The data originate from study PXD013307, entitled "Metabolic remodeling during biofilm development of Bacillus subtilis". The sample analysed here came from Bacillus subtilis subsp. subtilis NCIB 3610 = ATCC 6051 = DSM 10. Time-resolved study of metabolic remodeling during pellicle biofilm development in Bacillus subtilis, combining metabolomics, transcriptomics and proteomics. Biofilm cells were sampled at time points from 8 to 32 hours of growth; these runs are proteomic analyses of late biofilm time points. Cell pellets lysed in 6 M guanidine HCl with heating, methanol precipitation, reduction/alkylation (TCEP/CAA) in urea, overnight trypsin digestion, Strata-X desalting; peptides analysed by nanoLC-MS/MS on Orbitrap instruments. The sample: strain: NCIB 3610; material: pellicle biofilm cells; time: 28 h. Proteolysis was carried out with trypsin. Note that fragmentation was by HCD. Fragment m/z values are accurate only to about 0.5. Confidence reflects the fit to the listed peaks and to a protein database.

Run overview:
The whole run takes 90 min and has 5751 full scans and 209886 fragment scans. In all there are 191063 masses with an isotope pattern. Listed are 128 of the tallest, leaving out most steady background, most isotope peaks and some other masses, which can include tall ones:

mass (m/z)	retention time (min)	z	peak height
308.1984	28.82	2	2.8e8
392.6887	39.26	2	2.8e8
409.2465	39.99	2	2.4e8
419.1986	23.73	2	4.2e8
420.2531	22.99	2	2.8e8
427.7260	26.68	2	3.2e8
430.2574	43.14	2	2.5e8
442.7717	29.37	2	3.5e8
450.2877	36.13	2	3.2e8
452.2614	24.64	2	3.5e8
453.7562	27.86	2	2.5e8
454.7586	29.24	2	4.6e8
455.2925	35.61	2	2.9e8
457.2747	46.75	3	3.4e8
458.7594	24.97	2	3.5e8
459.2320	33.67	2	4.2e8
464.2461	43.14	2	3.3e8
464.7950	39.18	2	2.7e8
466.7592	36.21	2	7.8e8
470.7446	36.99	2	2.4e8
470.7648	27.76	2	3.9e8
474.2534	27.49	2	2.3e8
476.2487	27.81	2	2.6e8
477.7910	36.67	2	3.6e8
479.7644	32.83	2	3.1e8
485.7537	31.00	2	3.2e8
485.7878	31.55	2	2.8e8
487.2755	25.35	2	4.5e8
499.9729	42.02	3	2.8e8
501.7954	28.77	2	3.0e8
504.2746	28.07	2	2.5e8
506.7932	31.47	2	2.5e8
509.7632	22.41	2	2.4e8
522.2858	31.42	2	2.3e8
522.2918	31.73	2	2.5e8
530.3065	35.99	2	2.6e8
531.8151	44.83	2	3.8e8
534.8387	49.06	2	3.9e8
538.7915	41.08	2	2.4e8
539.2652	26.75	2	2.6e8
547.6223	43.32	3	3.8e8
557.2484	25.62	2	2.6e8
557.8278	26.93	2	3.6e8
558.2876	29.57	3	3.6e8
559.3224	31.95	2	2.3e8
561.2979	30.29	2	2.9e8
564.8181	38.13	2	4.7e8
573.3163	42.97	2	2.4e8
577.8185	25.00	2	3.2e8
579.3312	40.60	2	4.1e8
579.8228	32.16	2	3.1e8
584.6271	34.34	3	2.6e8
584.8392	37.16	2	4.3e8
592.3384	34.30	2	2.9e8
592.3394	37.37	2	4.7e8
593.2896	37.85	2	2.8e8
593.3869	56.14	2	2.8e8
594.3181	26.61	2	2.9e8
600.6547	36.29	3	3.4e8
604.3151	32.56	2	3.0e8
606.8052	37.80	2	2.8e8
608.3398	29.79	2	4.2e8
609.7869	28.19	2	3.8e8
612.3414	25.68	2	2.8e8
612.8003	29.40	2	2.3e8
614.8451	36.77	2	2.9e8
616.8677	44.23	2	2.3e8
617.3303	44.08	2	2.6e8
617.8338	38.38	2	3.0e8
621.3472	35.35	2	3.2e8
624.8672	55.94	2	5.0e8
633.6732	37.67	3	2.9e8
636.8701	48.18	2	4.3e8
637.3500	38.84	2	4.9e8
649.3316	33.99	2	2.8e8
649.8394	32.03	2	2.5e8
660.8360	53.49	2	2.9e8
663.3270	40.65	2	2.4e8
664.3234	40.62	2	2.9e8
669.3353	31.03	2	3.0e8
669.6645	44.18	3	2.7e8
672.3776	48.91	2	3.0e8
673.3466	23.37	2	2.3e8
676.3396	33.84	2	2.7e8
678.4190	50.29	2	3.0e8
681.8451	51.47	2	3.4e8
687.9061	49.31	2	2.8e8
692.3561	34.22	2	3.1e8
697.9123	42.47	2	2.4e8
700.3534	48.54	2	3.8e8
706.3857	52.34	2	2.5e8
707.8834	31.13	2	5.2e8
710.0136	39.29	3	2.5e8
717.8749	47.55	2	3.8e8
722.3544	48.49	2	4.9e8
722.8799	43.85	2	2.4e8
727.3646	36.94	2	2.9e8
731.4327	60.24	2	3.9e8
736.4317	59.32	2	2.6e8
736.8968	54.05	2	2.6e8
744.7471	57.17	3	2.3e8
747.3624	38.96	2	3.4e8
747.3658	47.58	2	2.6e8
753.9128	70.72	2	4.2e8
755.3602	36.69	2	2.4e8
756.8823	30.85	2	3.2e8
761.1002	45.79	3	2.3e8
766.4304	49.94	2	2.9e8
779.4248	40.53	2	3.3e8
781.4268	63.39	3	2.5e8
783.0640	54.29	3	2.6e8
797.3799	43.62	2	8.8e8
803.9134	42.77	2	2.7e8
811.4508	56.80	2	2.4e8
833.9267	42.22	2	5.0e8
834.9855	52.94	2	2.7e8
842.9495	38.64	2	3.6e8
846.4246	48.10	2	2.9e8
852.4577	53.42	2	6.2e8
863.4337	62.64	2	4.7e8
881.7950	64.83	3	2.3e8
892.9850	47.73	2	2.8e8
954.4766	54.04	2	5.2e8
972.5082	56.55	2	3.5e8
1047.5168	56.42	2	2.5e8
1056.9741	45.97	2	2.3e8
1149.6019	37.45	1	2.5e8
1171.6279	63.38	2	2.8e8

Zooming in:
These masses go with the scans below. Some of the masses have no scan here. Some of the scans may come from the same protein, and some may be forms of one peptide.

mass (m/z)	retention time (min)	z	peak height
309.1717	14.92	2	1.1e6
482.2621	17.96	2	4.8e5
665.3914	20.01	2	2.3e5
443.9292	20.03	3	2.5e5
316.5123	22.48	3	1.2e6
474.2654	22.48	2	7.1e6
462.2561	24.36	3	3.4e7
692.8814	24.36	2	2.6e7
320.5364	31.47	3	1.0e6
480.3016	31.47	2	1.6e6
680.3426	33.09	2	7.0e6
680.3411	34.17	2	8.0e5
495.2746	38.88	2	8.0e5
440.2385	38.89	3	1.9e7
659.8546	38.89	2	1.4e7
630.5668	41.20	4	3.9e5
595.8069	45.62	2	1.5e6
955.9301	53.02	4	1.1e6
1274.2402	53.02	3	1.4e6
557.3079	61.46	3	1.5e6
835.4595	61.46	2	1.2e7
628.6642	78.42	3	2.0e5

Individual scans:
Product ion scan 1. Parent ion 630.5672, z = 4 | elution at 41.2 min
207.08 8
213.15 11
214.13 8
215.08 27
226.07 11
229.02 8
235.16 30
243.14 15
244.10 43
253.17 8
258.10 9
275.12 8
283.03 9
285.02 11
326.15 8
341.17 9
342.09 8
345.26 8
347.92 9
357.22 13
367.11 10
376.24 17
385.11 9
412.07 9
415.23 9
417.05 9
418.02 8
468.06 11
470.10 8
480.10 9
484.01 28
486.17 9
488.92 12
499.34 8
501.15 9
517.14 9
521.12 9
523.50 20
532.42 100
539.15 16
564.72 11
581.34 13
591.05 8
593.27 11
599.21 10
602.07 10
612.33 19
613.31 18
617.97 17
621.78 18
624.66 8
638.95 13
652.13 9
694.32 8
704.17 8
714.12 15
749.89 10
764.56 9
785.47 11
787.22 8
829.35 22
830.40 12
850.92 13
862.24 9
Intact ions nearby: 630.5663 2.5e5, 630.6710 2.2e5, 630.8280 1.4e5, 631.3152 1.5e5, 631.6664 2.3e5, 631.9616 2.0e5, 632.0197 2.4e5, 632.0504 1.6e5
Possible sequences:
- [Gln->pyro-Glu]-QTMAVISDM[Oxidation]SQPLGFAIGNALEVK, probability 35%
- other, probability 65%
Source protein: Pyrimidine-nucleoside phosphorylase (pdp, P39142), if the peptide is right
Fragment assignments:
213.15 b2
415.23 b4
829.35 b8
532.42 b10^2
326.15 b3-18
830.40 b8 isotope

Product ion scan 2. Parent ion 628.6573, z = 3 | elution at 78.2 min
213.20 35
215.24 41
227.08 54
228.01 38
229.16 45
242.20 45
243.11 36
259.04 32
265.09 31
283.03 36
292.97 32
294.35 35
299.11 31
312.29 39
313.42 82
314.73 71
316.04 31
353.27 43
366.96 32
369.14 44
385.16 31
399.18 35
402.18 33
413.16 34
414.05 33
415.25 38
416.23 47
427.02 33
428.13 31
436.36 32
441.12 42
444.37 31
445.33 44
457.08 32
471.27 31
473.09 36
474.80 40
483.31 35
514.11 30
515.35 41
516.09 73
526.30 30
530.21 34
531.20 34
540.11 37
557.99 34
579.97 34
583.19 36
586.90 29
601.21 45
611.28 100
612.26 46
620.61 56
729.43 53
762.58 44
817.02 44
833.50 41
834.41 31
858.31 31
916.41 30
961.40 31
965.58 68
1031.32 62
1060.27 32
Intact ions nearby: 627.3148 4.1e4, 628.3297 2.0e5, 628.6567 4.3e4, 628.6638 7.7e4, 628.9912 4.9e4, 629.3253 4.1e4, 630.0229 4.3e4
Possible sequences: no confident match

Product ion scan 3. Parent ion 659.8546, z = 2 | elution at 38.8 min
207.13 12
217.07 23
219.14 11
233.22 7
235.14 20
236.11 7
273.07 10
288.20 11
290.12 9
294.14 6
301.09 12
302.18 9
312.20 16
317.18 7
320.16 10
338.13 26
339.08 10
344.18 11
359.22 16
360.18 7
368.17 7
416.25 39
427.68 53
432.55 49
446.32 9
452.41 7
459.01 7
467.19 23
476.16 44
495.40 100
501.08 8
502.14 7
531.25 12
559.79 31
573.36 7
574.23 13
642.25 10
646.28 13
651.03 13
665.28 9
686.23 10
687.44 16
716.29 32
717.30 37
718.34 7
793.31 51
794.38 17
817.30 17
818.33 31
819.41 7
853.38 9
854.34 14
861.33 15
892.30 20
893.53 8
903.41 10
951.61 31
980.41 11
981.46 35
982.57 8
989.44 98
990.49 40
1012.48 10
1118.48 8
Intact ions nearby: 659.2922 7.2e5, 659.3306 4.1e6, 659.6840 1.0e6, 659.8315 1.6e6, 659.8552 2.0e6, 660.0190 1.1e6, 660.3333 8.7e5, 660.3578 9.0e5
Possible sequences:
- ESIPVFDDIRK, probability 99%
Source protein: 2-oxoglutaramate amidase (mtnU, O31664)
Fragment assignments:
416.25 y3
531.25 y4
646.28 y5
793.31 y6
892.30 y7
989.44 y8
495.40 y8^2
217.07 b2
903.41 b8
312.20 b3-18
651.03 precursor-18^2
794.38 y6 isotope
990.49 y8 isotope

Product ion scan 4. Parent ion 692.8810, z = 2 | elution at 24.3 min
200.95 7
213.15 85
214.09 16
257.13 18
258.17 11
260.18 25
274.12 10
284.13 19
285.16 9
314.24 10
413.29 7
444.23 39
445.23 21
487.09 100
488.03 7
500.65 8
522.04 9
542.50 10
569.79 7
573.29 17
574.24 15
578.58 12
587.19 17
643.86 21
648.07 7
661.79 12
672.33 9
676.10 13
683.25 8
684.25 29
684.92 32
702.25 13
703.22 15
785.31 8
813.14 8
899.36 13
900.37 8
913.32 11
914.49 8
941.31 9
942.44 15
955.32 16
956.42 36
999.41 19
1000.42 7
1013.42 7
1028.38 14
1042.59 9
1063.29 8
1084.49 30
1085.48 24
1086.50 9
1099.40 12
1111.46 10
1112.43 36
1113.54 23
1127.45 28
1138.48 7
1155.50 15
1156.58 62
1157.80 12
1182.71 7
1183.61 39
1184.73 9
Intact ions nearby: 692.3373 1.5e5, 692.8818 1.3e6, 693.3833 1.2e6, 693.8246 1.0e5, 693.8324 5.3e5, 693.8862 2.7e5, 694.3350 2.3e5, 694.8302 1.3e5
Possible sequences:
- VLAEGGREEGIVR, probability 50%
- VLAEGGREEGLVR, probability 50%
Mass alone cannot separate the I and L versions.
Source protein: 2-oxoglutaramate amidase (mtnU, O31664)
Fragment assignments under the best match:
274.12 y2
444.23 y4
573.29 y5
702.25 y6
487.09 y9^2
213.15 b2
284.13 b3
413.29 b4
683.25 b7
941.31 b9
1111.46 b11
257.13 y2-17
1084.49 y10-17
1155.50 y11-17
1182.71 a12
1085.48 y10-17 isotope

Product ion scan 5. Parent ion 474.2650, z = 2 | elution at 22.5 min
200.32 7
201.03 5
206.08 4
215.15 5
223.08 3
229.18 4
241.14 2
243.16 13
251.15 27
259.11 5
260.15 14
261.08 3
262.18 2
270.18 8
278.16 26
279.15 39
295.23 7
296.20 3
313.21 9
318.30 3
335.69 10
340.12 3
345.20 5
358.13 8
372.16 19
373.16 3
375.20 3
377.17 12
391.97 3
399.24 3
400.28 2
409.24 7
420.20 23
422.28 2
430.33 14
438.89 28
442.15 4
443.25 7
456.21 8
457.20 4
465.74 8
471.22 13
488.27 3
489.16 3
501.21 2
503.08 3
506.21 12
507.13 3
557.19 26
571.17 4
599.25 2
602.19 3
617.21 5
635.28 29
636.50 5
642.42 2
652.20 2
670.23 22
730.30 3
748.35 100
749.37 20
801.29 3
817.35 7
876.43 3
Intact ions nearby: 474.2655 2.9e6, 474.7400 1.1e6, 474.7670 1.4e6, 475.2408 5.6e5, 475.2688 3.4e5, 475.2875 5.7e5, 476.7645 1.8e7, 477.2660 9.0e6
Possible sequences:
- AKLEEVMK, probability 99%
Source protein: Pyrimidine-nucleoside phosphorylase (pdp, P39142)
Fragment assignments:
278.16 y2
377.17 y3
506.21 y4
635.28 y5
748.35 y6
876.43 y7
438.89 y7^2
313.21 b3
442.15 b4
670.23 b6
335.69 b6^2
801.29 b7
260.15 y2-18
488.27 y4-18
617.21 y5-18
730.30 y6-18
295.23 b3-18
507.13 y4 isotope
749.37 y6 isotope

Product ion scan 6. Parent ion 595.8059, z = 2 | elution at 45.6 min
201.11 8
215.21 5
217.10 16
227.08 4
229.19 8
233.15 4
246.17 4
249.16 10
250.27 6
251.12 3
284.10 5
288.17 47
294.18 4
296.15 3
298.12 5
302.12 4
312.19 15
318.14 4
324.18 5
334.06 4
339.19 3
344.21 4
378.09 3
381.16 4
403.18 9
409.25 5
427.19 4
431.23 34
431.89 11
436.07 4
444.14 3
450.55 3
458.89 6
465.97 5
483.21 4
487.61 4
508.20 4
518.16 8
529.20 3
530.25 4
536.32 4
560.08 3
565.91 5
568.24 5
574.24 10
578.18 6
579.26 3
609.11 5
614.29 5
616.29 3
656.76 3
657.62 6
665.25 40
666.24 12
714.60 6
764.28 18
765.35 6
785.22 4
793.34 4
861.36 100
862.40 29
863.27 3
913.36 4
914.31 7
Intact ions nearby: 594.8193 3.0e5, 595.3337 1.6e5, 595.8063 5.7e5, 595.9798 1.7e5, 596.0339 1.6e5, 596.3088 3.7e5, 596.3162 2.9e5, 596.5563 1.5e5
Against scan 3, the neutral mass is about 128.10 Da lighter. Recurring here: that scan's b2. Moved by the same mass: that scan's y3 to 288.17 (y2 here), y4 to 403.18 (y3 here), y5 to 518.16 (y4 here), y6 to 665.25 (y5 here), y7 to 764.28 (y6 here).
Possible sequences:
- ESIPVFDDIR, probability 99%
Source protein: 2-oxoglutaramate amidase (mtnU, O31664)
Fragment assignments:
288.17 y2
403.18 y3
518.16 y4
665.25 y5
764.28 y6
861.36 y7
431.23 y7^2
217.10 b2
427.19 b4
312.19 b3-18
508.20 b5-18
302.12 a3
666.24 y5 isotope
765.35 y6 isotope
862.40 y7 isotope

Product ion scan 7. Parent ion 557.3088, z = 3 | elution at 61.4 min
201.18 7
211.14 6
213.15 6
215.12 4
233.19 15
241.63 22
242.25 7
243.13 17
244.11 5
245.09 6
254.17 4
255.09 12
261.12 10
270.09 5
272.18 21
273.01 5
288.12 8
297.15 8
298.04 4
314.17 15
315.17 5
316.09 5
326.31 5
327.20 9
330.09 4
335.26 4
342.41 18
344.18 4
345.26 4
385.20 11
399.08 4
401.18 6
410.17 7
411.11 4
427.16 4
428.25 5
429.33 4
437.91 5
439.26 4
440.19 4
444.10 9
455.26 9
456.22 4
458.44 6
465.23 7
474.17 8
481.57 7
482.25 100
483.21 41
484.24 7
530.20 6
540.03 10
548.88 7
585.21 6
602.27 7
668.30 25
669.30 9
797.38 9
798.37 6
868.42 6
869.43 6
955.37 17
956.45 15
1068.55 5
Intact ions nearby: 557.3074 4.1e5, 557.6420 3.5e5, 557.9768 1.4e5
Possible sequences:
- GANVLFISAEWPLPR, probability 99%
Source protein: 2-oxoglutaramate amidase (mtnU, O31664)
Fragment assignments:
272.18 y2
385.20 y3
482.25 y4
241.63 y4^2
668.30 y5
797.38 y6
868.42 y7
955.37 y8
1068.55 y9
243.13 b3
455.26 b5
602.27 b6
255.09 y2-17
465.23 y4-17
585.21 b6-17
215.12 a3
314.17 a4
483.21 y4 isotope
669.30 y5 isotope
798.37 y6 isotope

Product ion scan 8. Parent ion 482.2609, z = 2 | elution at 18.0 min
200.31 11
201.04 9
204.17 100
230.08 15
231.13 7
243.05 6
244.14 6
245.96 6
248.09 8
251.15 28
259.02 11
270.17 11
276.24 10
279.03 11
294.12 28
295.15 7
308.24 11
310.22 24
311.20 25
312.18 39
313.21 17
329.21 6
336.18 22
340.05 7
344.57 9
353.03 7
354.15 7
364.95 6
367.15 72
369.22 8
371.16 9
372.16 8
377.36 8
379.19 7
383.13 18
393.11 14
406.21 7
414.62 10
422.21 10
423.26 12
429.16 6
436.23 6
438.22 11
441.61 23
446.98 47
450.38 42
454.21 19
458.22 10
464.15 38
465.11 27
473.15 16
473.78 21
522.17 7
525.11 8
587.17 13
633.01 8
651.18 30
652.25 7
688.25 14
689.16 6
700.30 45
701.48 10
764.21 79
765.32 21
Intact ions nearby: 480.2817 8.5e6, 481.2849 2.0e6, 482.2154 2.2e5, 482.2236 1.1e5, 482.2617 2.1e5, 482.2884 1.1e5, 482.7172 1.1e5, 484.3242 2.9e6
Compared with scan 5, this peptide measures about 15.99 Da heavier. Shifted by that mass: scan 5's y2 to 294.12, y3 to 393.11, y4 to 522.17, y5 to 651.18, y6 to 764.21.
Possible sequences:
- AKLEEVM[Oxidation]K, probability 90%
Source protein: Pyrimidine-nucleoside phosphorylase (pdp, P39142)
Fragment assignments:
294.12 y2
393.11 y3
522.17 y4
651.18 y5
764.21 y6
446.98 y7^2
473.15 precursor-18^2
765.32 y6 isotope

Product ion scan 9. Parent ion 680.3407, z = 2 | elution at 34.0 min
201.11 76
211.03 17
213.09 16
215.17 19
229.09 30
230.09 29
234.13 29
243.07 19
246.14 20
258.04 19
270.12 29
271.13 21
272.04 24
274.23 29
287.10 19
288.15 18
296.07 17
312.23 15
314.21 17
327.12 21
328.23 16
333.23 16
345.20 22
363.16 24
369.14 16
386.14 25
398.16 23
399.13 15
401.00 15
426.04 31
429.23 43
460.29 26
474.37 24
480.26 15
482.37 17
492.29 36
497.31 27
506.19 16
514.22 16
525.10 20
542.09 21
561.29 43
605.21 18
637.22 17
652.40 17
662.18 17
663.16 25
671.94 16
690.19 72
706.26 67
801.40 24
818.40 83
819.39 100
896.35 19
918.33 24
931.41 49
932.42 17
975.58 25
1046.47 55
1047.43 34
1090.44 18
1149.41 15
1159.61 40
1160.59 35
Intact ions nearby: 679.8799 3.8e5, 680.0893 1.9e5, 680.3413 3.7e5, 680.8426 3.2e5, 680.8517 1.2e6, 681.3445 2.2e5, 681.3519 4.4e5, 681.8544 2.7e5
Possible sequences:
- AEIDLQESAEVR, probability 99%
Source protein: 2-oxoglutaramate amidase (mtnU, O31664)
Fragment assignments:
274.23 y2
474.37 y4
561.29 y5
690.19 y6
818.40 y7
931.41 y8
1046.47 y9
1159.61 y10
201.11 b2
314.21 b3
429.23 b4
801.40 y7-17
296.07 b3-18
652.40 b6-18
514.22 a5
932.42 y8 isotope
1047.43 y9 isotope
1160.59 y10 isotope

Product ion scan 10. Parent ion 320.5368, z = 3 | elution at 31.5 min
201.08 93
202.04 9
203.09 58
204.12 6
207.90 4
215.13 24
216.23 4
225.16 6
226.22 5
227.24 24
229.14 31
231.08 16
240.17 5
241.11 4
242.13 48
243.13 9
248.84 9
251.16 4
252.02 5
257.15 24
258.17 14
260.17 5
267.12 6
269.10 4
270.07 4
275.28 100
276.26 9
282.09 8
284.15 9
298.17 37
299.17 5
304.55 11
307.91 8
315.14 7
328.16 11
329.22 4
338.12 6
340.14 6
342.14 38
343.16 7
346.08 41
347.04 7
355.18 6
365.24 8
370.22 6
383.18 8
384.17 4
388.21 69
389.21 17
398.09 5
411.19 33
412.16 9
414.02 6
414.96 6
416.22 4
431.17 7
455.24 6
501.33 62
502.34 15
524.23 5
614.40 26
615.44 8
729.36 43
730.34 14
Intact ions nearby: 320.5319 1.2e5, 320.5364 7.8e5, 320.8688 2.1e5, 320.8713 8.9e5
Possible sequences:
- MVDIIIKK, probability 99%
Source protein: Pyrimidine-nucleoside phosphorylase (pdp, P39142)
Fragment assignments:
275.28 y2
388.21 y3
501.33 y4
251.16 y4^2
614.40 y5
307.91 y5^2
729.36 y6
365.24 y6^2
231.08 b2
346.08 b3
257.15 y2-18
370.22 y3-18
328.16 b3-18
203.09 a2
389.21 y3 isotope
502.34 y4 isotope
615.44 y5 isotope
730.34 y6 isotope

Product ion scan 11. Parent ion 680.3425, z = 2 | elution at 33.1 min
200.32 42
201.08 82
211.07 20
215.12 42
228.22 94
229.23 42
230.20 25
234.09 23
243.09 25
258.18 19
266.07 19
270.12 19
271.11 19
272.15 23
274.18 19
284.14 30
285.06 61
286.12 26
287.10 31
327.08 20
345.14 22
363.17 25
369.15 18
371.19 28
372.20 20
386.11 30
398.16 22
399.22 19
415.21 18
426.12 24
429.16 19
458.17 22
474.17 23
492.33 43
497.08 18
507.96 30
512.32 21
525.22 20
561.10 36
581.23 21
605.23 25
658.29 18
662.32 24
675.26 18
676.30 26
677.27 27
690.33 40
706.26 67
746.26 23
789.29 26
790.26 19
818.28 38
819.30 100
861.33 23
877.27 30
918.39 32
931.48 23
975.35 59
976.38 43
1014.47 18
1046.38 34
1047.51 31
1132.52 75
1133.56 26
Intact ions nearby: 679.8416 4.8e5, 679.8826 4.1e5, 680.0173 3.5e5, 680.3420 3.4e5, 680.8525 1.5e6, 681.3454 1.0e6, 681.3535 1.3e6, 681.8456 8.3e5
Same precursor as scan 9. Recurring here: scan 9's b4, y2, y4, y5, y6, y7, y8 and y9.
Possible sequences:
- AEIDLQESAEVR, probability 90%
Source protein: 2-oxoglutaramate amidase (mtnU, O31664)
Fragment assignments:
274.18 y2
474.17 y4
561.10 y5
690.33 y6
818.28 y7
931.48 y8
1046.38 y9
201.08 b2
429.16 b4
386.11 y3-17

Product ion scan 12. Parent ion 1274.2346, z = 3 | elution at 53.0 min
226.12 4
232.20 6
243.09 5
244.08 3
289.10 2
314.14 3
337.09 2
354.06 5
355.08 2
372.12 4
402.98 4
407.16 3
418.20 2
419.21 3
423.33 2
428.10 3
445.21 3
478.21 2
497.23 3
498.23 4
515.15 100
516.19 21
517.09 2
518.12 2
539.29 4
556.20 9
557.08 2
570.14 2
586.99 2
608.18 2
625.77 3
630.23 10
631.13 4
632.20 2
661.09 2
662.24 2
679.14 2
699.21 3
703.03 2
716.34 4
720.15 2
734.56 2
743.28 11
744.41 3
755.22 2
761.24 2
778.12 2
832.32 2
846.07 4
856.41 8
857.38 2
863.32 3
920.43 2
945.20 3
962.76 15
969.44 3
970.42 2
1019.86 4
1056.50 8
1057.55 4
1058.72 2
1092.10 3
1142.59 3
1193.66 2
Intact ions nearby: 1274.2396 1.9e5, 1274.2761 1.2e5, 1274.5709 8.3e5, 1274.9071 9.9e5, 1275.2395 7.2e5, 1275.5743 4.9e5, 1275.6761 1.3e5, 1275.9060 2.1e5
Possible sequences:
- AIENQC[Carbamidomethyl]FVAAC[Carbamidomethyl]NC[Carbamidomethyl]TGSNPDNEFAGHSLIIDPWGR, probability 99%
Source protein: 2-oxoglutaramate amidase (mtnU, O31664)
Fragment assignments:
232.20 y2
418.20 y3
515.15 y4
630.23 y5
743.28 y6
372.12 y6^2
856.41 y7
969.44 y8
1056.50 y9
1193.66 y10
625.77 y11^2
962.76 y17^2
314.14 b3
428.10 b4
556.20 b5
716.34 b6
863.32 b7
497.23 y4-18
498.23 y4-17
699.21 b6-17
516.19 y4 isotope
557.08 b5 isotope
631.13 y5 isotope
744.41 y6 isotope
857.38 y7 isotope
970.42 y8 isotope
1057.55 y9 isotope

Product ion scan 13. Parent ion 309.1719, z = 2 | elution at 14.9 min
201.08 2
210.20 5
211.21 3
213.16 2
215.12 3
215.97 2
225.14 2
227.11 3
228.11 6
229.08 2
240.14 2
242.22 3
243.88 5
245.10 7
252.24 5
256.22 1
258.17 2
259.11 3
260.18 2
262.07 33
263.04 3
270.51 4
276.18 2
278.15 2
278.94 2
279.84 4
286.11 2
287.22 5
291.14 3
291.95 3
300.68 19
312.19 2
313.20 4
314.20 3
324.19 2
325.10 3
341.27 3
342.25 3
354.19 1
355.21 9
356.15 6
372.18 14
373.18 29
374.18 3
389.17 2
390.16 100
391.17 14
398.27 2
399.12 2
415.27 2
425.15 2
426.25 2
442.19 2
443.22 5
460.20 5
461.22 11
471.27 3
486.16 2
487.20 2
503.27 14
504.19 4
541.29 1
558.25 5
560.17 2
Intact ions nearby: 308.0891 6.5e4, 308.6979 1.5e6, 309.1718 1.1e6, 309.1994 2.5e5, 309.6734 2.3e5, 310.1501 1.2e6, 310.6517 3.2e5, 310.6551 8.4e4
Possible sequences:
- GGLGASR, probability 60%
- GLGGASR, probability 15%
- other, probability 25%
The peaks leave doubt about the order of one residue pair.
Fragment assignments under the best match:
262.07 y2
390.16 y4
503.27 y5
228.11 b3
443.22 b6
245.10 y2-17
372.18 y4-18
373.18 y4-17
374.18 y4-17 isotope
391.17 y4 isotope
504.19 y5 isotope

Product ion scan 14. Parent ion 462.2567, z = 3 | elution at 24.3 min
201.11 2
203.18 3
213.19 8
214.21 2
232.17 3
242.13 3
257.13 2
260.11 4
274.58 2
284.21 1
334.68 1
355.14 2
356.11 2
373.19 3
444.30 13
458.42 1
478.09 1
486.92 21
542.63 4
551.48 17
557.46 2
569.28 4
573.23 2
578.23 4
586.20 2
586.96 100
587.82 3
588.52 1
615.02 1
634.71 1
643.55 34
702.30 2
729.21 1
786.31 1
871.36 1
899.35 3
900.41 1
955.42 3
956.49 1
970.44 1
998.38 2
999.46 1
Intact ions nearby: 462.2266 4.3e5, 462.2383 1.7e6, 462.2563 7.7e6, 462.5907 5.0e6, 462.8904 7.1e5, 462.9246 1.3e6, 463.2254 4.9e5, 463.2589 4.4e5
Possible sequences:
- VLAEGGREEGIVR, probability 50%
- VLAEGGREEGLVR, probability 50%
Mass alone cannot separate the I and L versions.
Source protein: 2-oxoglutaramate amidase (mtnU, O31664)
Fragment assignments under the best match:
444.30 y4
702.30 y6
486.92 y9^2
551.48 y10^2
586.96 y11^2
643.55 y12^2
213.19 b2
998.38 b10
955.42 y9-17
956.49 y9-17 isotope
999.46 b10 isotope

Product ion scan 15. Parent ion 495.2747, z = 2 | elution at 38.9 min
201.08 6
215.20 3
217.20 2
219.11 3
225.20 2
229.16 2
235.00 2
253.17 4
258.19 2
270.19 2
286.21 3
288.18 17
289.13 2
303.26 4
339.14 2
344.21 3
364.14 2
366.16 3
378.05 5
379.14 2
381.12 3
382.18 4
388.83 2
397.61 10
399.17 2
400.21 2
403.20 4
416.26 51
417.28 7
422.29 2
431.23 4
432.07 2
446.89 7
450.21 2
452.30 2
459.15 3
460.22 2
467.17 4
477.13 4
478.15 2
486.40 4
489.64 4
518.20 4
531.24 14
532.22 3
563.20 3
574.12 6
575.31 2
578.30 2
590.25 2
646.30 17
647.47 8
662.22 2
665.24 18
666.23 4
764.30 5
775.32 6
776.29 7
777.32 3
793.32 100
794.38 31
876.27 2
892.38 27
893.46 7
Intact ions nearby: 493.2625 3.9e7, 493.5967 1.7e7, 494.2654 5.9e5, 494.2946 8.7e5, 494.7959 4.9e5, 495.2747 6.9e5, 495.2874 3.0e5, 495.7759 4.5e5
Compared with scan 3, the neutral mass is about 329.16 Da lighter. The two peak together, so the shorter may have broken off the longer in the ion source. The peaks in common include that scan's y3, y4, y5, y6 and y7. Shifted by that mass: scan 3's b8 to 574.12 (b5 here).
Possible sequences:
- PVFDDIRK, probability 99%
Source protein: 2-oxoglutaramate amidase (mtnU, O31664)
Fragment assignments:
303.26 y2
416.26 y3
531.24 y4
646.30 y5
793.32 y6
397.61 y6^2
892.38 y7
344.21 b3
459.15 b4
574.12 b5
399.17 y3-17
775.32 y6-18
776.29 y6-17
417.28 y3 isotope
532.22 y4 isotope
575.31 b5 isotope
647.47 y5 isotope
777.32 y6-17 isotope
794.38 y6 isotope
893.46 y7 isotope

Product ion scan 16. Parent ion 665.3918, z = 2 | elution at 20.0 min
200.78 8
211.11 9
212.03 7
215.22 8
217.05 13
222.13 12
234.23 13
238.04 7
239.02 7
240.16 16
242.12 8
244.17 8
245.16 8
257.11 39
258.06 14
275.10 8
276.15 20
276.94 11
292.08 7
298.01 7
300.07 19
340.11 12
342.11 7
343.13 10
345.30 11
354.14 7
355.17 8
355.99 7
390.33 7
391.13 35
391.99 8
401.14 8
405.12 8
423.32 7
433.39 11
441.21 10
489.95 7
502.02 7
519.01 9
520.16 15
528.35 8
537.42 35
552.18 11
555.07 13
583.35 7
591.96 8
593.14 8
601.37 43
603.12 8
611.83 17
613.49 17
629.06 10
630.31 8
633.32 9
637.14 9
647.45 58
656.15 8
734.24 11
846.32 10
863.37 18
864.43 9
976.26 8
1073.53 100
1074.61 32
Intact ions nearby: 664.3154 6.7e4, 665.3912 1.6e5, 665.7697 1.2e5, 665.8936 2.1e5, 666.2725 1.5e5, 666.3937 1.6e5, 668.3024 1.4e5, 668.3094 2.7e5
Possible sequences:
- KKPLETLSAQSK, probability 99%
Source protein: Methylthioribose transporter (mtrA, Q797A7)
Fragment assignments:
234.23 y2
433.39 y4
520.16 y5
633.32 y6
734.24 y7
863.37 y8
1073.53 y10
537.42 y10^2
601.37 y11^2
257.11 b2
354.14 b3
217.05 y2-17
846.32 y8-17
240.16 b2-17
656.15 precursor-18^2
864.43 y8 isotope
1074.61 y10 isotope

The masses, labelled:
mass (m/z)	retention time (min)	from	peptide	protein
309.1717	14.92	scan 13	GGLGASR (uncertain)	-
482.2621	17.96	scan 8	AKLEEVM[Oxidation]K	pdp
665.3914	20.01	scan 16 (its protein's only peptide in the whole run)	KKPLETLSAQSK	mtrA (rests on one peptide)
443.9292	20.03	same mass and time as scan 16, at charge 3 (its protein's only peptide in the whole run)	KKPLETLSAQSK	mtrA (rests on one peptide)
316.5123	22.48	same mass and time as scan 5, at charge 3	AKLEEVMK	pdp
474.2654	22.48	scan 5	AKLEEVMK	pdp
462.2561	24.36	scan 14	VLAEGGREEGIVR (I or L uncertain)	mtnU
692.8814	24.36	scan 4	VLAEGGREEGIVR (I or L uncertain)	mtnU
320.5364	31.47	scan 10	MVDIIIKK	pdp
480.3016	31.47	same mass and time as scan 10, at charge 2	MVDIIIKK	pdp
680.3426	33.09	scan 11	AEIDLQESAEVR	mtnU
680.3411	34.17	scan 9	AEIDLQESAEVR	mtnU
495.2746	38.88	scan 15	PVFDDIRK	mtnU
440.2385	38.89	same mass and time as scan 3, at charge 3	ESIPVFDDIRK	mtnU
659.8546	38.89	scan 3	ESIPVFDDIRK	mtnU
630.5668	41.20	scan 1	[Gln->pyro-Glu]-QTMAVISDM[Oxidation]SQPLGFAIGNALEVK (only a guess)	pdp, if the peptide is right
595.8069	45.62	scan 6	ESIPVFDDIR	mtnU
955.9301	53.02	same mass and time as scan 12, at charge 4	AIENQC[Carbamidomethyl]FVAAC[Carbamidomethyl]NC[Carbamidomethyl]TGSNPDNEFAGHSLIIDPWGR	mtnU
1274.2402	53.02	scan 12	AIENQC[Carbamidomethyl]FVAAC[Carbamidomethyl]NC[Carbamidomethyl]TGSNPDNEFAGHSLIIDPWGR	mtnU
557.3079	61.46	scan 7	GANVLFISAEWPLPR	mtnU
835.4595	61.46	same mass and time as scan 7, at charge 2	GANVLFISAEWPLPR	mtnU
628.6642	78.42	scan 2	unlabelled	-

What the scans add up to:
- Scans 3, 4, 6, 7, 9, 11, 12, 14 and 15: 7 peptides of 2-oxoglutaramate amidase (mtnU, O31664). These scans cover residues 161-175 and 187-256 of its 259 residues.
- Scans 5, 8 and 10: 2 peptides of Pyrimidine-nucleoside phosphorylase (pdp, P39142). These scans cover residues 3-10 and 294-301 of its 433 residues. Scan 1 may belong here too.